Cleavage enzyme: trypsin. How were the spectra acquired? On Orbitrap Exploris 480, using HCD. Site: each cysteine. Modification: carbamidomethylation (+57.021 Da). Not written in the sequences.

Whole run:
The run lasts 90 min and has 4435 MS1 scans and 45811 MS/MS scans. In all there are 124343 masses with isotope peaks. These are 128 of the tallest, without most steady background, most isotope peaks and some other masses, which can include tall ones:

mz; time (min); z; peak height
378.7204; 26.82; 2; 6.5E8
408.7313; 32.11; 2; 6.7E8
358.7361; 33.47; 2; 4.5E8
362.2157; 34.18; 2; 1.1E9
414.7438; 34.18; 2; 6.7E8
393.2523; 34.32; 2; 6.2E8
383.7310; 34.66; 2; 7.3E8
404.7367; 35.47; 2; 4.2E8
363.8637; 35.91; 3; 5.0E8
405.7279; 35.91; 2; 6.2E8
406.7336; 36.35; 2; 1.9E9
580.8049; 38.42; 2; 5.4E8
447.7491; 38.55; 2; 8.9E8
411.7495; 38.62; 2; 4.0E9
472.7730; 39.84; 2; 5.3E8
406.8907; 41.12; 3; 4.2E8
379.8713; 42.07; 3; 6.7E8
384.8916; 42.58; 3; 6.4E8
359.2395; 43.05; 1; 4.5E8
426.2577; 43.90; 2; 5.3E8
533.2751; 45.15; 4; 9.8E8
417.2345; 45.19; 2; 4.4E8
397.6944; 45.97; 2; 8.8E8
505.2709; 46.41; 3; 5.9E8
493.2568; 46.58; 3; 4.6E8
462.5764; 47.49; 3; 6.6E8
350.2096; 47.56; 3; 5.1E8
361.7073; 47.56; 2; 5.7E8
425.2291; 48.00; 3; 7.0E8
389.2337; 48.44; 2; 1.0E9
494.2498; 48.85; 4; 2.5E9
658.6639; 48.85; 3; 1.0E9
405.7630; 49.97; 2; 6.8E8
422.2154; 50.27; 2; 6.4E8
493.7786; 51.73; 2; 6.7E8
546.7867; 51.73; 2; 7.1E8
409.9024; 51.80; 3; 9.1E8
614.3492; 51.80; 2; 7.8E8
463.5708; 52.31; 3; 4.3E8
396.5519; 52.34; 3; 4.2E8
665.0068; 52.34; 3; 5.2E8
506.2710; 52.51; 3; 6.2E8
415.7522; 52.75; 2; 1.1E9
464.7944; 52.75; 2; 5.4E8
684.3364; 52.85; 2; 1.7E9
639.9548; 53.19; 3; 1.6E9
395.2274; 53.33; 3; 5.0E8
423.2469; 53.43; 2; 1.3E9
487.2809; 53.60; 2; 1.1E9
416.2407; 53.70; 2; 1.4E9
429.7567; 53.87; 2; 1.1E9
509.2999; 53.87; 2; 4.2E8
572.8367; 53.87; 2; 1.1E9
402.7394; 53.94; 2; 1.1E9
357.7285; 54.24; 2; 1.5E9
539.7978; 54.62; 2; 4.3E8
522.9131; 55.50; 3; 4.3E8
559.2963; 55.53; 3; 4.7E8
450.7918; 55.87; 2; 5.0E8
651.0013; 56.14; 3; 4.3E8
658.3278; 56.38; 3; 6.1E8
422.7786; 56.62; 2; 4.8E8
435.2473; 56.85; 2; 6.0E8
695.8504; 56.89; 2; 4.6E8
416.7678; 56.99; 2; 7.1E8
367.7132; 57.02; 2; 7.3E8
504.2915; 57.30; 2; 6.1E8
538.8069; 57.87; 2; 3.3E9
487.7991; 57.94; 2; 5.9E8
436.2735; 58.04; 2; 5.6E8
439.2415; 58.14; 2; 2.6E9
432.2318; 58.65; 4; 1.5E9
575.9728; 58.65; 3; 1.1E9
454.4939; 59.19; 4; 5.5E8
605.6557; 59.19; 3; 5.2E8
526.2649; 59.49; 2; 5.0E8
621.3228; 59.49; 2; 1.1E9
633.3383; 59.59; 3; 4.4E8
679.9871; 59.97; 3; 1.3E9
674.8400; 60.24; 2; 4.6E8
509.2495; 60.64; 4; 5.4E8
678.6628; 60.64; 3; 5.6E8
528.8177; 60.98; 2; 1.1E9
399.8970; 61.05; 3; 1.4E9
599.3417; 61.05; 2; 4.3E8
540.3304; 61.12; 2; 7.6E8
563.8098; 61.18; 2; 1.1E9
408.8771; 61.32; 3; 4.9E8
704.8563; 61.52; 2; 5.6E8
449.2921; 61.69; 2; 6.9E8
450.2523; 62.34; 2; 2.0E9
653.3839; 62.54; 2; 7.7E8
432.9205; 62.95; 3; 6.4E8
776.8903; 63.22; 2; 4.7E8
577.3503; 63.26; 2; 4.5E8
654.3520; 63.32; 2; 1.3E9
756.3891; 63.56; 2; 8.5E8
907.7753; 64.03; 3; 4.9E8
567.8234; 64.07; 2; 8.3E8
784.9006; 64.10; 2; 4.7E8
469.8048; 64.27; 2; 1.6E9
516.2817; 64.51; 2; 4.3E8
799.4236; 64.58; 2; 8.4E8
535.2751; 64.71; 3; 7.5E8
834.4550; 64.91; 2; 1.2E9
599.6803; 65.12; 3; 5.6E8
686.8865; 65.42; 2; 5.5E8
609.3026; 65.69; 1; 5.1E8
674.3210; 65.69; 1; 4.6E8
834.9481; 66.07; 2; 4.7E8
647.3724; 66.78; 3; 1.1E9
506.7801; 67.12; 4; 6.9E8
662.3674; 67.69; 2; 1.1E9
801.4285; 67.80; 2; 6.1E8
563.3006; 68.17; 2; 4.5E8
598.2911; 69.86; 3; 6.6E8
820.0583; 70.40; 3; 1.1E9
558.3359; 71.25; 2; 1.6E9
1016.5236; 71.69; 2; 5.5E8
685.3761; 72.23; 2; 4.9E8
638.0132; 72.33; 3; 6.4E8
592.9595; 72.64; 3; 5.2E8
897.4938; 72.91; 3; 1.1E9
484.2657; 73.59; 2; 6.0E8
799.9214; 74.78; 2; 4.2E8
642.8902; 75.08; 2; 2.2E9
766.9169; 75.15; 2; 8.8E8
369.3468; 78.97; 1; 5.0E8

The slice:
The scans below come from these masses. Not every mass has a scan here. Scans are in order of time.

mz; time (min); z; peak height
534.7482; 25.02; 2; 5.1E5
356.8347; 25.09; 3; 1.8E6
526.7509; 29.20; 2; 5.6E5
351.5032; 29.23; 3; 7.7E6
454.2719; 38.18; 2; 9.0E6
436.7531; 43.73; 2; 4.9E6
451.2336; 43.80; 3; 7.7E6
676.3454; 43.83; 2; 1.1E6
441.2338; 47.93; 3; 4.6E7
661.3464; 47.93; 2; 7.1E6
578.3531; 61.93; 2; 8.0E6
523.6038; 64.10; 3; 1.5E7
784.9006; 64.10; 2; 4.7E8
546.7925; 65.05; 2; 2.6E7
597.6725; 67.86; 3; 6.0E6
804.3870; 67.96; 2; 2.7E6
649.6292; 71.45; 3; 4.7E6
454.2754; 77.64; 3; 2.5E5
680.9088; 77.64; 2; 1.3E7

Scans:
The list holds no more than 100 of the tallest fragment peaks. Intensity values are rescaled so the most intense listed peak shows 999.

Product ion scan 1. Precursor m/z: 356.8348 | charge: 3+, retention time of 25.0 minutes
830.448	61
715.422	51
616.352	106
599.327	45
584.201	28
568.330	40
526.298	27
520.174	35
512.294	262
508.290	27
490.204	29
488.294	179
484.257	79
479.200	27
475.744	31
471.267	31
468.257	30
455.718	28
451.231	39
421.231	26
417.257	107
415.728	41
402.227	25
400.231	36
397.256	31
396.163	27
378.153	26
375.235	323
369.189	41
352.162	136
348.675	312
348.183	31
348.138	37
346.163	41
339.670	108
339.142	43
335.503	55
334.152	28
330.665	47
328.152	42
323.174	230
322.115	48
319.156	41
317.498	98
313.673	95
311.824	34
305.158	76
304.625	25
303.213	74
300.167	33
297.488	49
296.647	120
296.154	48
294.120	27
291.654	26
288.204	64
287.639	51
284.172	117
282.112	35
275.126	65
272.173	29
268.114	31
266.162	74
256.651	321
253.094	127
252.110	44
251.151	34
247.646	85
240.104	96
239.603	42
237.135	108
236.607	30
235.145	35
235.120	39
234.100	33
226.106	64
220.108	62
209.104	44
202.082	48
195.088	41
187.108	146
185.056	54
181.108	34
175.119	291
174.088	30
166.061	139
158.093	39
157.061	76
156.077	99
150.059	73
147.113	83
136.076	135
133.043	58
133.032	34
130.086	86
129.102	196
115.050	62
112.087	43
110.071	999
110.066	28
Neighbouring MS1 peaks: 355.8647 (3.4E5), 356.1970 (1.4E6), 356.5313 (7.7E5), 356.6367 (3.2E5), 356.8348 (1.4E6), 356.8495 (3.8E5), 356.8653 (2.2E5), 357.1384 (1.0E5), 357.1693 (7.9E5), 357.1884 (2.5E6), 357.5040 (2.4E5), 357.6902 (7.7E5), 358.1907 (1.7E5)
Interpretation: GGHSGM[+15.9949]EIHK
Confidence in the match: 99%
Other candidates: nothing close
What each peak is:
110.07: imm. H
115.05: b2+
129.10: y1-H2O+
130.09: y1-NH3+
147.11: y1+
234.10: b3-H2O+
252.11: b3+
266.16: y2-H2O+
284.17: y2+
335.50: precursor-CH4SO+++
339.14: b4+
378.15: b5-H2O+
396.16: b5+
397.26: y3+
479.20: b6-CH4SO+
508.29: y4-H2O+
526.30: y4+
Likely also present: VHDVQANKR [z=3] - y1+ 175.12, b2+ 237.14, y2+ 303.21, b3+ 352.16, y3+ 417.26, b4+ 451.23, y4+ 488.29, y5+ 616.35, y6+ 715.42, y7+ 830.45

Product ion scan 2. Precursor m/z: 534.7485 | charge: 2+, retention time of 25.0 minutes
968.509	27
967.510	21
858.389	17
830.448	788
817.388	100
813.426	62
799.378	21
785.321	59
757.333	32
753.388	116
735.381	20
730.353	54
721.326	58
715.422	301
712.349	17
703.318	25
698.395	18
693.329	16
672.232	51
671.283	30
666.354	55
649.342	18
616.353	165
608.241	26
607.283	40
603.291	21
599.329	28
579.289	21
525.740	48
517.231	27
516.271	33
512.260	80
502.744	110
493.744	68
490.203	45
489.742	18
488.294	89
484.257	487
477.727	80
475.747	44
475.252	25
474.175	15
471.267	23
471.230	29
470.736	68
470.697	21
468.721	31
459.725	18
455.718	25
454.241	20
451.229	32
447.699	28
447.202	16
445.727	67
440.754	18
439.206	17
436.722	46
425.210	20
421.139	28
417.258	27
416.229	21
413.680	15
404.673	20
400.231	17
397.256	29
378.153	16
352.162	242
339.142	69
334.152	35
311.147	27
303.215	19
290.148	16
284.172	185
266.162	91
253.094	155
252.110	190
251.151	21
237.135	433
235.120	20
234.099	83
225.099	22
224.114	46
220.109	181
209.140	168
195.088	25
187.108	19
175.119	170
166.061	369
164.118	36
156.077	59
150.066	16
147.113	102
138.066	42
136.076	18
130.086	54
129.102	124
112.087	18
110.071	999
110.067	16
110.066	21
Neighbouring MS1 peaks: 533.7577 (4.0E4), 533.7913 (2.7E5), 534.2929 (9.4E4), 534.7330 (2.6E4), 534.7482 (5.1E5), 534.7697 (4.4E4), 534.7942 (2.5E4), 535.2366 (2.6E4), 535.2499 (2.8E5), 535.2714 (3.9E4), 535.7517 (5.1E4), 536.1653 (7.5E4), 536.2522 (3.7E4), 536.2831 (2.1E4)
Same neutral mass as scan 1, at another charge and at about the same time. The peaks in common include scan 1's b3+, b4+, y1+, y2+ and y3+.
Interpretation: GGHSGM[+15.9949]EIHK
Confidence in the match: 99%
Other candidates: nothing close
What each peak is:
110.07: imm. H
129.10: y1-H2O+
130.09: y1-NH3+
147.11: y1+
224.11: a3+
234.10: b3-H2O+
252.11: b3+
266.16: y2-H2O+
284.17: y2+
311.15: a4+
339.14: b4+
378.15: b5-H2O+
397.26: y3+
421.14: internal SGM[+15.9949]E
445.73: y8-CH4SO++
468.72: y8-H2O++
477.73: y8++
525.74: precursor-H2O++
608.24: b7-CH4SO+
666.35: y6-CH4SO+
712.35: y6-H2O+
721.33: b8-CH4SO+
730.35: y6+
753.39: y7-CH4SO+
757.33: a8+
785.32: b8+
799.38: y7-H2O+
817.39: y7+
858.39: b9-CH4SO+
Likely also present: VHDVQANKR [z=2] - y1+ 175.12, b2+ 237.14, y2+ 303.22, b3+ 352.16, y3+ 417.26, b4+ 451.23, y4+ 488.29, b5+ 579.29, y5+ 616.35, y6+ 715.42, y7+ 830.45, y8+ 967.51

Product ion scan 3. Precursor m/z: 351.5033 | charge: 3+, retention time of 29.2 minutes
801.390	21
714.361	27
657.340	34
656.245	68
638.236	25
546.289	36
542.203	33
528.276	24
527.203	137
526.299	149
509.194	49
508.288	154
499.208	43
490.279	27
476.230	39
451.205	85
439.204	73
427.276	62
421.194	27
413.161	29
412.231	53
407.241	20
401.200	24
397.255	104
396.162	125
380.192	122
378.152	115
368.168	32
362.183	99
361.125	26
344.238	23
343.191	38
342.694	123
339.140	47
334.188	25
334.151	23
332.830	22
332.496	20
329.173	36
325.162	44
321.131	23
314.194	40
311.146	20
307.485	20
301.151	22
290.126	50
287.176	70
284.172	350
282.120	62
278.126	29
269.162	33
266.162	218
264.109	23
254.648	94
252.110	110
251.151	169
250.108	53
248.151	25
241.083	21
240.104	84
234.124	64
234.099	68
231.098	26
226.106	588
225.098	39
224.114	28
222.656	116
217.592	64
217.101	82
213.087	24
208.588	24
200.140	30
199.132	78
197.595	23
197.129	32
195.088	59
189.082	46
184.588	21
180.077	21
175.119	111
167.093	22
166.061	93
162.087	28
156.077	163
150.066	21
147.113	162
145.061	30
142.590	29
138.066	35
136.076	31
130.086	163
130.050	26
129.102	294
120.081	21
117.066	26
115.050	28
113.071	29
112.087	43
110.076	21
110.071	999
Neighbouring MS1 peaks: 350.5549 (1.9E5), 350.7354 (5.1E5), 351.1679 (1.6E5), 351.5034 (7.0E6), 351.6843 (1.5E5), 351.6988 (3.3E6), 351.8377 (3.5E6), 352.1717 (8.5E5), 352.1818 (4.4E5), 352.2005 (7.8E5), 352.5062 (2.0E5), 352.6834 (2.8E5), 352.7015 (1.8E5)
Against scan 2, this peptide measures about 15.99 Da lighter. The peaks in common include that scan's b3+, b4+, y1+, y2+ and y3+. Moved by the same mass: that scan's y6+ to 714.36, y7+ to 801.39.
Interpretation: GGHSGMEIHK
Confidence in the match: 99%
Other candidates: nothing close
What each peak is:
110.07: imm. H
115.05: b2+
117.07: internal SG-CO
129.10: y1-H2O+
130.09: y1-NH3+
142.59: y2++
145.06: internal SG
147.11: y1+
167.09: internal GH-CO
195.09: internal GH
199.13: y3++
224.11: a3+
225.10: internal HS
234.10: b3-H2O+
251.15: internal IH
252.11: b3+
254.65: y4-H2O++
264.11: b6++
266.16: y2-H2O+
282.12: internal GHS
284.17: y2+
311.15: a4+
321.13: b4-H2O+
329.17: y5++
332.50: y9+++
332.83: y9+++ M+1
339.14: b4+
362.18: internal EIH-H2O
368.17: a5+
378.15: b5-H2O+
380.19: internal EIH
396.16: b5+
397.26: y3+
401.20: y7++
413.16: internal HSGM
499.21: a6+
508.29: y4-H2O+
509.19: b6-H2O+
526.30: y4+
527.20: b6+
638.24: b7-H2O+
656.25: b7+
657.34: y5+
714.36: y6+
801.39: y7+

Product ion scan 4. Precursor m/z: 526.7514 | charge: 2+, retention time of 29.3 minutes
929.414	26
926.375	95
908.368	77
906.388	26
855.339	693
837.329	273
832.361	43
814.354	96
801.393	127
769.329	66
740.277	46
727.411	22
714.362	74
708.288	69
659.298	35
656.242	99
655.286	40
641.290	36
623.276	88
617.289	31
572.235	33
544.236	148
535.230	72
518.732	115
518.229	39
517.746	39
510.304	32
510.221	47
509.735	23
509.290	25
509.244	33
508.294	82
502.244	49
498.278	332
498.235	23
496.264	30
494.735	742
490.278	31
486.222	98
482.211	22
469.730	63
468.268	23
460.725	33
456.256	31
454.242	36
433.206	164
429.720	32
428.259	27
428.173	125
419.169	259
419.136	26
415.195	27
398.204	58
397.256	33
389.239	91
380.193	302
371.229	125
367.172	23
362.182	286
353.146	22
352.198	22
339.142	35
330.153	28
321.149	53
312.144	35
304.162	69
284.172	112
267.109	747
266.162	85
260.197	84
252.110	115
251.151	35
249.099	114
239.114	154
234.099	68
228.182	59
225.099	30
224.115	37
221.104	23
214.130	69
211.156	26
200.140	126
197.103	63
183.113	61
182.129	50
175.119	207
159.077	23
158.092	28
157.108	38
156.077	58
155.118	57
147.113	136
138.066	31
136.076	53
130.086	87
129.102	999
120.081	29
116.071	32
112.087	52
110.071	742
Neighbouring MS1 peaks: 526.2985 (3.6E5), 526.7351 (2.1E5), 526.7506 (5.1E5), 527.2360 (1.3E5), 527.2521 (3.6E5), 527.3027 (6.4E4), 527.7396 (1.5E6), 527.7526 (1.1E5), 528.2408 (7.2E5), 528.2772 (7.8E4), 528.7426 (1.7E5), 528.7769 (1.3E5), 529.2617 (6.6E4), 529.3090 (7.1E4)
Same neutral mass as scan 3, in a different charge state and at about the same time. The peaks in common include scan 3's b3+, b4+, b7+, y1+, y2+, y3+, y6+ and y7+.
Interpretation: GGHSGMEIHK
Confidence in the match: 99%
Other candidates: nothing close
What each peak is:
110.07: imm. H
129.10: y1-H2O+
130.09: y1-NH3+
147.11: y1+
224.12: a3+
234.10: b3-H2O+
252.11: b3+
266.16: y2-H2O+
284.17: y2+
339.14: b4+
397.26: y3+
460.73: y8-H2O++
469.73: y8++
498.24: y9++
508.29: y4-H2O+
517.75: precursor-H2O++
656.24: b7+
714.36: y6+
769.33: b8+
801.39: y7+
906.39: b9+

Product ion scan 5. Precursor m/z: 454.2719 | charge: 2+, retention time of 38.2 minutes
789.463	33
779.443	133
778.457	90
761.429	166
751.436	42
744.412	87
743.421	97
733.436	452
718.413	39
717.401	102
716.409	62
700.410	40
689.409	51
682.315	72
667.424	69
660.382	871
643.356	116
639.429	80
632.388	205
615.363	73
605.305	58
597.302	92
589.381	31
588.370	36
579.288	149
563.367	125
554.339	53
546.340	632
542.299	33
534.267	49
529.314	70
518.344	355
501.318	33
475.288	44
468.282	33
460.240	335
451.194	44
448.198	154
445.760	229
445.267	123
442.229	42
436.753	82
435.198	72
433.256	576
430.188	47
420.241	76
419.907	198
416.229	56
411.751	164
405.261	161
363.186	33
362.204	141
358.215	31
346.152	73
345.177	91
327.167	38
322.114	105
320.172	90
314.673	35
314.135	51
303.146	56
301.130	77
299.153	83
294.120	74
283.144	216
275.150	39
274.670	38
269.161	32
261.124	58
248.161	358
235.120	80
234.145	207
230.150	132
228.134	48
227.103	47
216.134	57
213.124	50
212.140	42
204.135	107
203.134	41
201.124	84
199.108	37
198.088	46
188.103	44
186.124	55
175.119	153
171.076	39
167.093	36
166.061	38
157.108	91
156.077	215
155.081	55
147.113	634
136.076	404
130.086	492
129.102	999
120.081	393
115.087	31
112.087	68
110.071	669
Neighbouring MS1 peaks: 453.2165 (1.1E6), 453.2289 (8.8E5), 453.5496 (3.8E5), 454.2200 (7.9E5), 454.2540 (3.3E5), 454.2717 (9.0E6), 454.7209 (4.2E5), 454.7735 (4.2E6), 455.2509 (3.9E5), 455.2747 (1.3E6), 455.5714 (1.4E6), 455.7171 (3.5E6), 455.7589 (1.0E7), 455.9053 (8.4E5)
Interpretation: RYIINTK
Confidence in the match: 99%
Other candidates: nothing close
What each peak is:
112.09: imm. R-NH3
129.10: y1-H2O+
130.09: y1-NH3+
136.08: imm. Y
147.11: y1+
228.13: internal IN
230.15: y2-H2O+
248.16: y2+
303.15: b2-NH3+
320.17: b2+
345.18: y3-NH3+
362.20: y3+
405.26: a3+
416.23: b3-NH3+
433.26: b3+
445.27: precursor-H2O++
445.76: precursor-NH3++
475.29: y4+
518.34: a4+
529.31: b4-NH3+
546.34: b4+
588.37: y5+
632.39: a5+
643.36: b5-NH3+
660.38: b5+
733.44: a6+
743.42: b6-H2O+
751.44: y6+
761.43: b6+

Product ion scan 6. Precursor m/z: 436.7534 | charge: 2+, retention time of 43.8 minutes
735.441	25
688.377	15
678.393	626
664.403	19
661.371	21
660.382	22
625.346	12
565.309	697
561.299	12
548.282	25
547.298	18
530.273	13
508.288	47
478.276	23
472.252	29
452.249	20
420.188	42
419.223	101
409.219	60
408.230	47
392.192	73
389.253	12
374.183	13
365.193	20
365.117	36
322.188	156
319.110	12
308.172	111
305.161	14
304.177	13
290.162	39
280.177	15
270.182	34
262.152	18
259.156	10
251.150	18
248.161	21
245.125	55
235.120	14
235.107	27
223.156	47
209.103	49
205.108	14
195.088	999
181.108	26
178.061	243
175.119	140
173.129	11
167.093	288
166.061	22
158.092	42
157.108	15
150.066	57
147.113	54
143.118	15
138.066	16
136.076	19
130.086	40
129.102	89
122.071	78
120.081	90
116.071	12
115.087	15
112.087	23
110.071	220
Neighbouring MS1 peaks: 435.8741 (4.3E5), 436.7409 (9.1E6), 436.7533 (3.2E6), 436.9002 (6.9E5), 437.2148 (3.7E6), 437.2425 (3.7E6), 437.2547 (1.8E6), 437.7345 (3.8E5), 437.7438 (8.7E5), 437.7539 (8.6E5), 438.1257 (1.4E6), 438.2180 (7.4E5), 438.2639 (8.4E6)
Interpretation: HAVIGFTK
Confidence in the match: 90%
Other candidates: nothing close
What each peak is:
110.07: imm. H
120.08: imm. F
129.10: y1-H2O+
130.09: y1-NH3+
147.11: y1+
181.11: a2+
209.10: b2+
248.16: y2+
280.18: a3+
290.16: b3-H2O+
308.17: b3+
452.25: y4+
478.28: b5+
625.35: b6+
664.40: y6+
735.44: y7+
Likely also present: GHIGVFSR [z=2] - y1+ 175.12, b2+ 195.09, y2+ 262.15, b4+ 365.19, y3+ 409.22, y4+ 508.29, y5+ 565.31, y6+ 678.39

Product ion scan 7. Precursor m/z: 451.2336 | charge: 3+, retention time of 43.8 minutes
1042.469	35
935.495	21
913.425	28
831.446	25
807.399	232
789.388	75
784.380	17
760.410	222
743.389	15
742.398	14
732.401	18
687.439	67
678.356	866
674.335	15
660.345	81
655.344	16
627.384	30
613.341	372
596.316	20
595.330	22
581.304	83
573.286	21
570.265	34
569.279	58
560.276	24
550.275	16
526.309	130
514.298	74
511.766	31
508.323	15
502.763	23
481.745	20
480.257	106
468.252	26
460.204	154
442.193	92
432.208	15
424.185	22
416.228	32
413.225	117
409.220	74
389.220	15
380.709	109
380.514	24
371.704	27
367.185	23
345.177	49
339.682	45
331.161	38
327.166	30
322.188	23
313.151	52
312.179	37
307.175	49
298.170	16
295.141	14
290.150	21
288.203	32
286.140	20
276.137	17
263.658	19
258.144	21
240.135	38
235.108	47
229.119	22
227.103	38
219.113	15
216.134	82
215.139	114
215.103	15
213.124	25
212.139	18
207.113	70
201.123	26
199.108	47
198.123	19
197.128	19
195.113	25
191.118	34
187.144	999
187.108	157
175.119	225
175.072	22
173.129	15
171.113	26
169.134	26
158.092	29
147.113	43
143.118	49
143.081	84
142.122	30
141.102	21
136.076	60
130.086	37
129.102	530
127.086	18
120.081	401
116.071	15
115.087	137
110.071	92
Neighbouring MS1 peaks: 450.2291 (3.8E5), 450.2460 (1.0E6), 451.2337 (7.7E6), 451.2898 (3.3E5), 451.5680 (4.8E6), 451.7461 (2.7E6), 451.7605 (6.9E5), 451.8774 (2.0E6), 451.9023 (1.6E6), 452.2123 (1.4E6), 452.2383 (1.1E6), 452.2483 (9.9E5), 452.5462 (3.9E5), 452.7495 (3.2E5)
Interpretation: TLDSKEPTASFR
Confidence in the match: 99%
Other candidates: nothing close
What each peak is:
120.08: imm. F
158.09: y1-NH3+
171.11: internal PT-CO
175.12: y1+
187.14: a2+
197.13: b2-H2O+
198.12: internal SK-H2O
199.11: internal PT
201.12: internal LD-CO
207.11: internal SF-CO
215.14: b2+
216.13: internal SK
227.10: internal EP
229.12: internal LD
235.11: internal SF
240.14: internal KE-H2O
258.14: internal KE
313.15: internal DSK-H2O
322.19: y2+
327.17: internal SKE-H2O
331.16: internal DSK
339.68: y6++
345.18: internal SKE
409.22: y3+
460.20: internal DSKE
468.25: y8++
480.26: y4+
502.76: y9-H2O++
511.77: y9++
560.28: y10-H2O++
569.28: y10++
581.30: y5+
660.35: y6-H2O+
674.34: b6+
678.36: y6+
789.39: y7-H2O+
807.40: y7+
935.50: y8+

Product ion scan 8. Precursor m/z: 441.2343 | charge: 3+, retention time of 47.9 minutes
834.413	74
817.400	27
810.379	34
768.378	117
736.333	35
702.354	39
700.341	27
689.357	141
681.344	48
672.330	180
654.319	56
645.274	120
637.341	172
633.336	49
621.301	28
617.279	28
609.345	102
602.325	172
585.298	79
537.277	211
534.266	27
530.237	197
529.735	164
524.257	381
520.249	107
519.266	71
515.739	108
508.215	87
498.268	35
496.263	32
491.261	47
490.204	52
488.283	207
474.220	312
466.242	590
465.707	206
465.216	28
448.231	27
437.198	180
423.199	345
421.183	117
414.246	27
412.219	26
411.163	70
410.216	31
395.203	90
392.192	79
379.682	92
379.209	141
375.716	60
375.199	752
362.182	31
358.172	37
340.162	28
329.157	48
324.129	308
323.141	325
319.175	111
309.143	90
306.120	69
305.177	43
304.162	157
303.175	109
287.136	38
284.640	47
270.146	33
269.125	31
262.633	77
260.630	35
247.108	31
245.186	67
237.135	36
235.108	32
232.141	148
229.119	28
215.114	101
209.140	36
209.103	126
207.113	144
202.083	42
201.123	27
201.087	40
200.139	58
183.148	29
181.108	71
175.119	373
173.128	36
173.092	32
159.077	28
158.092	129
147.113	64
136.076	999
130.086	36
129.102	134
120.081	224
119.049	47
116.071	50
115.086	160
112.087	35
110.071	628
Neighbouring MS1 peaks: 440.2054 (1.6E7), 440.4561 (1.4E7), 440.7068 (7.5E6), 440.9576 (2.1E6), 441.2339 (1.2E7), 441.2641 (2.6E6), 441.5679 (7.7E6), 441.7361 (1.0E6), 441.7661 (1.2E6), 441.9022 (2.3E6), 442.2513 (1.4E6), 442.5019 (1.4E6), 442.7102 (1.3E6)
Interpretation: GEHVPLSNIAER
Confidence in the match: 99%
Other candidates: nothing close
What each peak is:
110.07: imm. H
112.09: imm. R-NH3
158.09: y1-NH3+
159.08: a2+
175.12: y1+
260.63: b5++
287.14: y2-NH3+
304.16: y2+
306.12: b3-H2O+
324.13: b3+
358.17: y3-NH3+
375.20: y3+
379.21: y10+++
395.20: a4+
412.22: internal PLSN
423.20: b4+
488.28: y4+
520.25: b5+
585.30: y5-NH3+
602.33: y5+
633.34: b6+
672.33: y6-NH3+
689.36: y6+
702.35: b7-H2O+
834.41: b8+

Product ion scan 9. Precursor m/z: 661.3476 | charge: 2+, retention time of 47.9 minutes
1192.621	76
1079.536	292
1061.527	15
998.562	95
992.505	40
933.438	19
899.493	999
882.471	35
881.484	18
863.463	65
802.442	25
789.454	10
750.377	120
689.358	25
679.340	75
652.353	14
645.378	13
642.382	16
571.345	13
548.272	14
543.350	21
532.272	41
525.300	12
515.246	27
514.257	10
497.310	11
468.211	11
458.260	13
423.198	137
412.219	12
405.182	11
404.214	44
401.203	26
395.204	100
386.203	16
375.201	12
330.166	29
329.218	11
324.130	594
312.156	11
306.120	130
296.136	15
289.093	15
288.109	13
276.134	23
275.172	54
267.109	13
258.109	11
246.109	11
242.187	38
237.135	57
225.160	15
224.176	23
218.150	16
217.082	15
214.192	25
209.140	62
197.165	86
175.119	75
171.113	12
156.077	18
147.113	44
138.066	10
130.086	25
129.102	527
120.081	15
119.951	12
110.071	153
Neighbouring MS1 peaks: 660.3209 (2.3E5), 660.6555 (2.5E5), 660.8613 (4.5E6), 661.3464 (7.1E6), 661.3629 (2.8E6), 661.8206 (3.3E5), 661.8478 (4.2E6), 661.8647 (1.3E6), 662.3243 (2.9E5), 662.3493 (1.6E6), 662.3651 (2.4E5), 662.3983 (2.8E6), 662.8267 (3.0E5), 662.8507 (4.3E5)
The same neutral mass as scan 8, in a different charge state and at about the same time. The peaks in common include that scan's b3+, b4+, y1+, y3+ and y6+.
Interpretation: GEHVPLSNIAER
Confidence in the match: 99%
Other candidates: nothing close
What each peak is:
110.07: imm. H
175.12: y1+
209.14: internal HV-CO
237.14: internal HV
267.11: internal EH
296.14: a3+
306.12: b3-H2O+
324.13: b3+
375.20: y3+
386.20: internal SNIA
395.20: a4+
412.22: internal PLSN
423.20: b4+
525.30: internal PLSNI
689.36: y6+
802.44: y7+
881.48: y8-H2O+
882.47: y8-NH3+
899.49: y8+
998.56: y9+
Likely also present: KISEIAFQEGAK [z=2] - y1+ 147.11, y2+ 218.15, b2+ 242.19, y3+ 275.17, b3+ 329.22, y4+ 404.21, b4+ 458.26, y5+ 532.27, b5+ 571.35, b6+ 642.38, y6+ 679.34, y7+ 750.38, b7+ 789.45, y8+ 863.46, y9+ 992.51, y10+ 1079.54, y11+ 1192.62

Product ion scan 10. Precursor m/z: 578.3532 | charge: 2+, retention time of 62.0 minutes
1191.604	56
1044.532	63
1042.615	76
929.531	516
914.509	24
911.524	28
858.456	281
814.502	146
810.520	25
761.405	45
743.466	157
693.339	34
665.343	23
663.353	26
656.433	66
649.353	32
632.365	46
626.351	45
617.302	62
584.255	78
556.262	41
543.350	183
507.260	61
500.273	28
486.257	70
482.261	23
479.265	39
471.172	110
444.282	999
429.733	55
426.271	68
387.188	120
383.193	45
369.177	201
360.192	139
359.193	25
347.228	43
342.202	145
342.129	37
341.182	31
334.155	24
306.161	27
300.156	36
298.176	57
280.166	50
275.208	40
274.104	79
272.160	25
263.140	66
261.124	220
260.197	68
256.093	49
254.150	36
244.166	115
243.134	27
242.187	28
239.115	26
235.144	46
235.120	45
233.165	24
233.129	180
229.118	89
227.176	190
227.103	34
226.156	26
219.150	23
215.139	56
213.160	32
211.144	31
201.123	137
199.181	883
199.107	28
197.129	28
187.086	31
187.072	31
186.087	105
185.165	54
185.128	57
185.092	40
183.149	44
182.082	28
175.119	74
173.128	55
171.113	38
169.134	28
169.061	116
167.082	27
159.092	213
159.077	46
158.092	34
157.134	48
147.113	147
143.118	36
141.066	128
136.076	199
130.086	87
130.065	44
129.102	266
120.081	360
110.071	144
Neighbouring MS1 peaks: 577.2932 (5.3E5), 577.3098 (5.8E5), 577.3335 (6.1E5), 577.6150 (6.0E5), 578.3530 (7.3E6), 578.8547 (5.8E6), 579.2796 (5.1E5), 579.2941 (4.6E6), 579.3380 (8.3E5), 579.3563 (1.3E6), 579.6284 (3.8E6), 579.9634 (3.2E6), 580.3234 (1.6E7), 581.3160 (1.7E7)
Interpretation: IIDASIVPSLK
Confidence in the match: 99%
Other candidates: nothing close
What each peak is:
129.10: y1-H2O+
130.09: y1-NH3+
141.07: internal AS-H2O
147.11: y1+
159.08: internal AS
167.08: internal PS-H2O
169.13: internal VP-CO
173.13: internal SI-CO
185.09: internal PS
185.17: internal IV-CO
187.07: internal DA
197.13: internal VP
199.18: a2+
201.12: internal SI
213.16: internal IV
227.18: b2+
229.12: internal ID
242.19: y2-H2O+
254.15: internal ASI-H2O
256.09: internal DAS-H2O
260.20: y2+
272.16: internal ASI
274.10: internal DAS
280.17: internal PSL-H2O
298.18: internal PSL
300.16: internal IDA
342.20: b3+
347.23: y3+
387.19: internal IDAS
426.27: y4-H2O+
444.28: y4+
482.26: b5-H2O+
500.27: b5+
543.35: y5+
656.43: y6+
743.47: y7+
814.50: y8+
911.52: y9-H2O+
929.53: y9+
1042.62: y10+
Likely also present: ANPYVFWPEDEIKK [z=3] - b2+ 186.09, y2+ 275.21, y5+ 632.37, y6+ 761.41, y7+ 858.46, y8+ 1044.53, y9+ 1191.60

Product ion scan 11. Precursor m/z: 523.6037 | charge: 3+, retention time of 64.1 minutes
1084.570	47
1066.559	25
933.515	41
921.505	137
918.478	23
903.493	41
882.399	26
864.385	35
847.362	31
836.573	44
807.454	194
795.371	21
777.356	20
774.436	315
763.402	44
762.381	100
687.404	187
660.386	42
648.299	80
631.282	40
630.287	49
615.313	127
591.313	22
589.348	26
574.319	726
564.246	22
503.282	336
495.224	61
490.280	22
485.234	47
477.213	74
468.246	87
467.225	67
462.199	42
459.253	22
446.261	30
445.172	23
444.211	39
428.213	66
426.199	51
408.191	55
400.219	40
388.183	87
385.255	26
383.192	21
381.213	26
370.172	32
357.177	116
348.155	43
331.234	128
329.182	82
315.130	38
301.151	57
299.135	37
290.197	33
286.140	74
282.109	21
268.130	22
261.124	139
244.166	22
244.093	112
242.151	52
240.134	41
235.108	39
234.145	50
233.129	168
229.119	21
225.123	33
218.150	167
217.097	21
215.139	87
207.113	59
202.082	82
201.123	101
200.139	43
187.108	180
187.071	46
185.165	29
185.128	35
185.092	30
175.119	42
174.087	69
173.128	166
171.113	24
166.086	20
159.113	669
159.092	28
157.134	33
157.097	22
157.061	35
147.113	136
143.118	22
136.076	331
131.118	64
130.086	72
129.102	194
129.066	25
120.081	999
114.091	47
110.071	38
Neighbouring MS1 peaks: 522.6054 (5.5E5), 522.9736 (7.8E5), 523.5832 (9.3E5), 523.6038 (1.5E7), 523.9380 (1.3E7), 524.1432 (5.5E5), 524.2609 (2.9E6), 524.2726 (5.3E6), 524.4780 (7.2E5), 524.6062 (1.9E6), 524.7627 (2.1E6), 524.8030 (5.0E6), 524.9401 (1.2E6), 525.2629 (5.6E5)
Interpretation: SVNSPYFSIAGDIAK
Confidence in the match: 99%
Other candidates: nothing close
What each peak is:
120.08: imm. F
129.07: internal AG
129.10: y1-H2O+
130.09: y1-NH3+
136.08: imm. Y
147.11: y1+
157.10: internal SP-CO
157.13: internal IA-CO
159.11: a2+
174.09: internal NS-CO
185.09: internal SP
185.13: internal IA
187.11: b2+
200.14: y2-H2O+
201.12: y2-NH3+
202.08: internal NS
207.11: internal FS-CO
217.10: internal FS-H2O
218.15: y2+
229.12: internal DI
233.13: internal PY-CO
235.11: internal FS
242.15: internal IAG
244.09: internal AGD
261.12: internal PY
286.14: internal GDI
299.14: internal NSP
301.15: b3+
329.18: internal SIAG
331.23: y3+
348.16: internal SPY
357.18: internal IAGD
370.17: b4-H2O+
388.18: b4+
408.19: internal PYF
446.26: y4+
462.20: internal NSPY
467.23: b5-H2O+
485.23: b5+
495.22: internal SPYF
503.28: y5+
574.32: y6+
591.31: y11++
630.29: b6-H2O+
648.30: b6+
687.40: y7+
774.44: y8+
777.36: b7-H2O+
795.37: b7+
864.39: b8-H2O+
882.40: b8+
903.49: y9-H2O+
921.51: y9+
1066.56: y10-H2O+
1084.57: y10+

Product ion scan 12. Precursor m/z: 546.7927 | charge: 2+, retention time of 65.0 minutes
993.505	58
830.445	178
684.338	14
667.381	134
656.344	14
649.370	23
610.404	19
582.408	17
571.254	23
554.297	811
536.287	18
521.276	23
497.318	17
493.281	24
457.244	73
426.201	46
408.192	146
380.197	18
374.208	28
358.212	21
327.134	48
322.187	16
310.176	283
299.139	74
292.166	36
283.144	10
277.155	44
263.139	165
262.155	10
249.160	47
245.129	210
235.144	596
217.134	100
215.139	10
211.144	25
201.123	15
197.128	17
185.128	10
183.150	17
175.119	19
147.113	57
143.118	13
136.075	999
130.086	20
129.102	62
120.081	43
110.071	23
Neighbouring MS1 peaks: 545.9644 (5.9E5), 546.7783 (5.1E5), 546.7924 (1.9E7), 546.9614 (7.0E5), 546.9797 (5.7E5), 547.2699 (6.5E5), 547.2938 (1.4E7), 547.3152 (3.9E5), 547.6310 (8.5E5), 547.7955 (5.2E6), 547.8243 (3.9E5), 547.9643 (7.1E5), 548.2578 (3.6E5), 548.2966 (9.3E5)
Interpretation: VYYLPFYK
Confidence in the match: 99%
Other candidates: nothing close
What each peak is:
120.08: imm. F
129.10: y1-H2O+
130.09: y1-NH3+
136.08: imm. Y
147.11: y1+
183.15: internal LP-CO
211.14: internal LP
235.14: a2+
245.13: b2-H2O+
249.16: internal YL-CO
263.14: b2+
277.16: internal YL
292.17: y2-H2O+
299.14: internal YY-CO
310.18: y2+
327.13: internal YY
358.21: internal LPF
374.21: internal YLP
408.19: b3-H2O+
426.20: b3+
457.24: y3+
521.28: b4-H2O+
536.29: y4-H2O+
554.30: y4+
667.38: y5+
830.45: y6+
993.51: y7+

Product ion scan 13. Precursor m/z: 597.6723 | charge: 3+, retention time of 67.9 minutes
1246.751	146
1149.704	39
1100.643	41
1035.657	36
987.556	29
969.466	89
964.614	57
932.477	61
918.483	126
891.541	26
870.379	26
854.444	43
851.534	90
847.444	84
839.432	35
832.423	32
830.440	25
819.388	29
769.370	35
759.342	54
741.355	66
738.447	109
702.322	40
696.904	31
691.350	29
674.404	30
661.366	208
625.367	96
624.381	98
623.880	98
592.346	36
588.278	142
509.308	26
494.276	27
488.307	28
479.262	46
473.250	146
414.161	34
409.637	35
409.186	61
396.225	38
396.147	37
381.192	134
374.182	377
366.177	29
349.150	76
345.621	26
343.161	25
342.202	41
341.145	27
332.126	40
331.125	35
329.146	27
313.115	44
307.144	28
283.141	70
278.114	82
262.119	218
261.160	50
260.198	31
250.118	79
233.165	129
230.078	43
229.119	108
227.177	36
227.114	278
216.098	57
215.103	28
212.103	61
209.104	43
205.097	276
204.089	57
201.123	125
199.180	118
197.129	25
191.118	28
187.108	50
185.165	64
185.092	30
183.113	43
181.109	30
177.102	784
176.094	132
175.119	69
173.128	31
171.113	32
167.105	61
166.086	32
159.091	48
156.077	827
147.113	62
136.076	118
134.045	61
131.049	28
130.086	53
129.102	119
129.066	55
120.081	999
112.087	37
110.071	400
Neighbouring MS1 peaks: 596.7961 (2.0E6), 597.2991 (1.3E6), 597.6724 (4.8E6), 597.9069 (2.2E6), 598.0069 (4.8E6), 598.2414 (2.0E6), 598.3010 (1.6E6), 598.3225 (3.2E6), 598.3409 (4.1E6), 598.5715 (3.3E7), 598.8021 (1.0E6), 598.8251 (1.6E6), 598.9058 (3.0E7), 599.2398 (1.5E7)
Interpretation: IDNTTPNALIIHDLLK
Confidence in the match: 99%
Other candidates: nothing close
What each peak is:
110.07: imm. H
129.10: y1-H2O+
130.09: y1-NH3+
147.11: y1+
201.12: a2+
229.12: b2+
260.20: y2+
343.16: b3+
488.31: y4+
623.88: y11++
624.38: y11++ M+1
625.37: y5+
674.40: y12++
738.45: y6+
851.53: y7+
964.61: y8+
1035.66: y9+
1149.70: y10+
1246.75: y11+

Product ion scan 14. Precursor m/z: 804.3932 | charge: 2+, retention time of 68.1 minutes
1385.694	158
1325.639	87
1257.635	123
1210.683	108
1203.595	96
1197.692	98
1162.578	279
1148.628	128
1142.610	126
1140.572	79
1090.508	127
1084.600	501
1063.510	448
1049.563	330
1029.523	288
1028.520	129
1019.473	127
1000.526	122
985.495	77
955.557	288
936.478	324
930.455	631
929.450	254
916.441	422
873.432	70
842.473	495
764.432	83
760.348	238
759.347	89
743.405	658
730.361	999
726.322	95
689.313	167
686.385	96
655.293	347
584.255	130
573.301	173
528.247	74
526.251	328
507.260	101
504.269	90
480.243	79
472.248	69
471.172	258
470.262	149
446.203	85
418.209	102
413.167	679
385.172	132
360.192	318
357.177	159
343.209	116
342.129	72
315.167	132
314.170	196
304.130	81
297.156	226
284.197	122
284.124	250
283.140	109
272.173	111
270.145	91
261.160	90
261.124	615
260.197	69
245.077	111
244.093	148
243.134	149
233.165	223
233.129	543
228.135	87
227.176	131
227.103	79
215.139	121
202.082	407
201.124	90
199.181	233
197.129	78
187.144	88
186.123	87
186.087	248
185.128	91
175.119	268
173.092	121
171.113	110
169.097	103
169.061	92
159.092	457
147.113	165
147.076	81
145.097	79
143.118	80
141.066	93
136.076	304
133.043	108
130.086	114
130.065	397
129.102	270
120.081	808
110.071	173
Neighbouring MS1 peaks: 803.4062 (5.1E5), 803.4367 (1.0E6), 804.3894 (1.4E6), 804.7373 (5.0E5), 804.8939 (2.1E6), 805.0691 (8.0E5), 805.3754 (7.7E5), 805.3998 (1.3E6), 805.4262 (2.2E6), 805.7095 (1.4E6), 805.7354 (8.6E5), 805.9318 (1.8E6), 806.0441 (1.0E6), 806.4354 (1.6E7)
Interpretation: ANPYVFWPEDEIK
Confidence in the match: 99%
Other candidates: nothing close
What each peak is:
120.08: imm. F
129.10: y1-H2O+
130.09: y1-NH3+
136.08: imm. Y
147.11: y1+
159.09: imm. W
169.06: b2-NH3+
186.09: b2+
260.20: y2+
283.14: b3+
342.13: internal PED
360.19: internal PYV
418.21: a4+
446.20: b4+
471.17: internal PEDE
504.27: y4+
507.26: internal PYVF
528.25: b5-NH3+
584.26: internal PEDEI
730.36: y6+
916.44: y7+
1063.51: y8+
1162.58: y9+
1325.64: y10+

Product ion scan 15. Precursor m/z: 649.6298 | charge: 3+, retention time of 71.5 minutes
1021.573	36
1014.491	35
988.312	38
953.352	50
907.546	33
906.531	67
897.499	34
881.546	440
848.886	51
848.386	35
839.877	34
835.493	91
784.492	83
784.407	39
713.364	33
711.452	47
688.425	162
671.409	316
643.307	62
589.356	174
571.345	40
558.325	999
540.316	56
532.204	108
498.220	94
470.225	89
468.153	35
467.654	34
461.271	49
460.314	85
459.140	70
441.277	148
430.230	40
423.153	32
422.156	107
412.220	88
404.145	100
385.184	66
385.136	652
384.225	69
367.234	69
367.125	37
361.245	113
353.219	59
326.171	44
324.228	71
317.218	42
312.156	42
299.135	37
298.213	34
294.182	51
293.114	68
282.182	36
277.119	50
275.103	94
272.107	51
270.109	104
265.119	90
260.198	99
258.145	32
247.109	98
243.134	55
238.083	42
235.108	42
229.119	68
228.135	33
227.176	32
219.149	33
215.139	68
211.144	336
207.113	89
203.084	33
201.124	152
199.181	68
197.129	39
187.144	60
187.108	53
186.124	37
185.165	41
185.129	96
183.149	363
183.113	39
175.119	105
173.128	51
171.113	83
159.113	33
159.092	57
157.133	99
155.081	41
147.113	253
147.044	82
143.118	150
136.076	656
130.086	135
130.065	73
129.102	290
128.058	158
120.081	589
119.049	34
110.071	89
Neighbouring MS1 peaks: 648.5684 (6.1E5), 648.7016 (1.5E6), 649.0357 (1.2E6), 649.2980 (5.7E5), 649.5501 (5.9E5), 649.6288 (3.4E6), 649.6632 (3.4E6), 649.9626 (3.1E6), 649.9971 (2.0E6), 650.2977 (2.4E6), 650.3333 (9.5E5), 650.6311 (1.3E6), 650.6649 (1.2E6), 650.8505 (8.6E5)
Interpretation: no confident match

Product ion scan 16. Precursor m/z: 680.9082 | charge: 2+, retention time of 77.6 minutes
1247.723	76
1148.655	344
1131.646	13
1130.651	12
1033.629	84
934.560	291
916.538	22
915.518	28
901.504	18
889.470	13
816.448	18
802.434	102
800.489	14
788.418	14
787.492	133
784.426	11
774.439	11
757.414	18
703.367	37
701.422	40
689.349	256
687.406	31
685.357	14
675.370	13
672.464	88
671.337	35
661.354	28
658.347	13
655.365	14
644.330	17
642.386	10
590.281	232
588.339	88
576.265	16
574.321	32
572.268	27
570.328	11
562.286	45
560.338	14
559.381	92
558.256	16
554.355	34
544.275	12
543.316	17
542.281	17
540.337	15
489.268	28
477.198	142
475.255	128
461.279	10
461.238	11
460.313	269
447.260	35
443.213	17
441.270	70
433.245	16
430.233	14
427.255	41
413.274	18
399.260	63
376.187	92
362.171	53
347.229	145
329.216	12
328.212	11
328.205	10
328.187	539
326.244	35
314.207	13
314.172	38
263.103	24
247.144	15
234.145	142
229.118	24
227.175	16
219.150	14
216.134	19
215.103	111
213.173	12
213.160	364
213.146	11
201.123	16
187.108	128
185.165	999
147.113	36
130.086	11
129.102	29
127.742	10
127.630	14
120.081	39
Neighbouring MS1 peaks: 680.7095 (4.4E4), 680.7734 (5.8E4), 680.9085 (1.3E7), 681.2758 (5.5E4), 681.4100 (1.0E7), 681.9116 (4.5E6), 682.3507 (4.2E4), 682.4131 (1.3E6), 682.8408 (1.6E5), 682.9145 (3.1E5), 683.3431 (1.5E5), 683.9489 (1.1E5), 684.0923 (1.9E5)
Interpretation: IVDVFDLVLLSK
Confidence in the match: 99%
Other candidates: nothing close
What each peak is:
120.08: imm. F
129.10: y1-H2O+
130.09: y1-NH3+
147.11: y1+
185.17: a2+
187.11: internal VD-CO
201.12: internal LS
213.16: b2+
215.10: internal VD
216.13: y2-H2O+
219.15: internal VF-CO
227.18: internal LL
229.12: internal DL
234.15: y2+
247.14: internal VF
263.10: internal FD
314.17: internal VDV
314.21: internal LLS
326.24: internal LVL
328.19: b3+
329.22: y3-H2O+
347.23: y3+
362.17: internal DVF
376.19: internal FDL
399.26: a4+
413.27: internal VLLS
427.26: b4+
441.27: internal DLVL
460.31: y4+
461.24: internal VDVF
475.26: internal VFDL
477.20: internal DVFD
559.38: y5+
574.32: b5+
661.35: a6+
671.34: b6-H2O+
672.46: y6+
689.35: b6+
774.44: a7+
784.43: b7-H2O+
787.49: y7+
802.43: b7+
901.50: b8+
934.56: y8+
1033.63: y9+
1130.65: y10-H2O+
1131.65: y10-H2O+ M+1
1148.66: y10+
1247.72: y11+

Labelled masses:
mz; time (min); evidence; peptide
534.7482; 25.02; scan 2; GGHSGM[+15.9949]EIHK
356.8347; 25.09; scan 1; GGHSGM[+15.9949]EIHK
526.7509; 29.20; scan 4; GGHSGMEIHK
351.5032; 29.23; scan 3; GGHSGMEIHK
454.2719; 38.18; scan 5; RYIINTK
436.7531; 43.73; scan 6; HAVIGFTK
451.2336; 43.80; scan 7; TLDSKEPTASFR
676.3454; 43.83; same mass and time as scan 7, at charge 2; TLDSKEPTASFR
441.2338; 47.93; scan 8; GEHVPLSNIAER
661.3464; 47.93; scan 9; GEHVPLSNIAER
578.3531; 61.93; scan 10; IIDASIVPSLK
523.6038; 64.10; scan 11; SVNSPYFSIAGDIAK
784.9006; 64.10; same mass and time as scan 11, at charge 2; SVNSPYFSIAGDIAK
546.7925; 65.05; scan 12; VYYLPFYK
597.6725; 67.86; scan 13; IDNTTPNALIIHDLLK
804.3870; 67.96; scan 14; ANPYVFWPEDEIK
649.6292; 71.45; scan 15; unassigned
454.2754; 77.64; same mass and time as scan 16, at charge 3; IVDVFDLVLLSK
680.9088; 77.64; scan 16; IVDVFDLVLLSK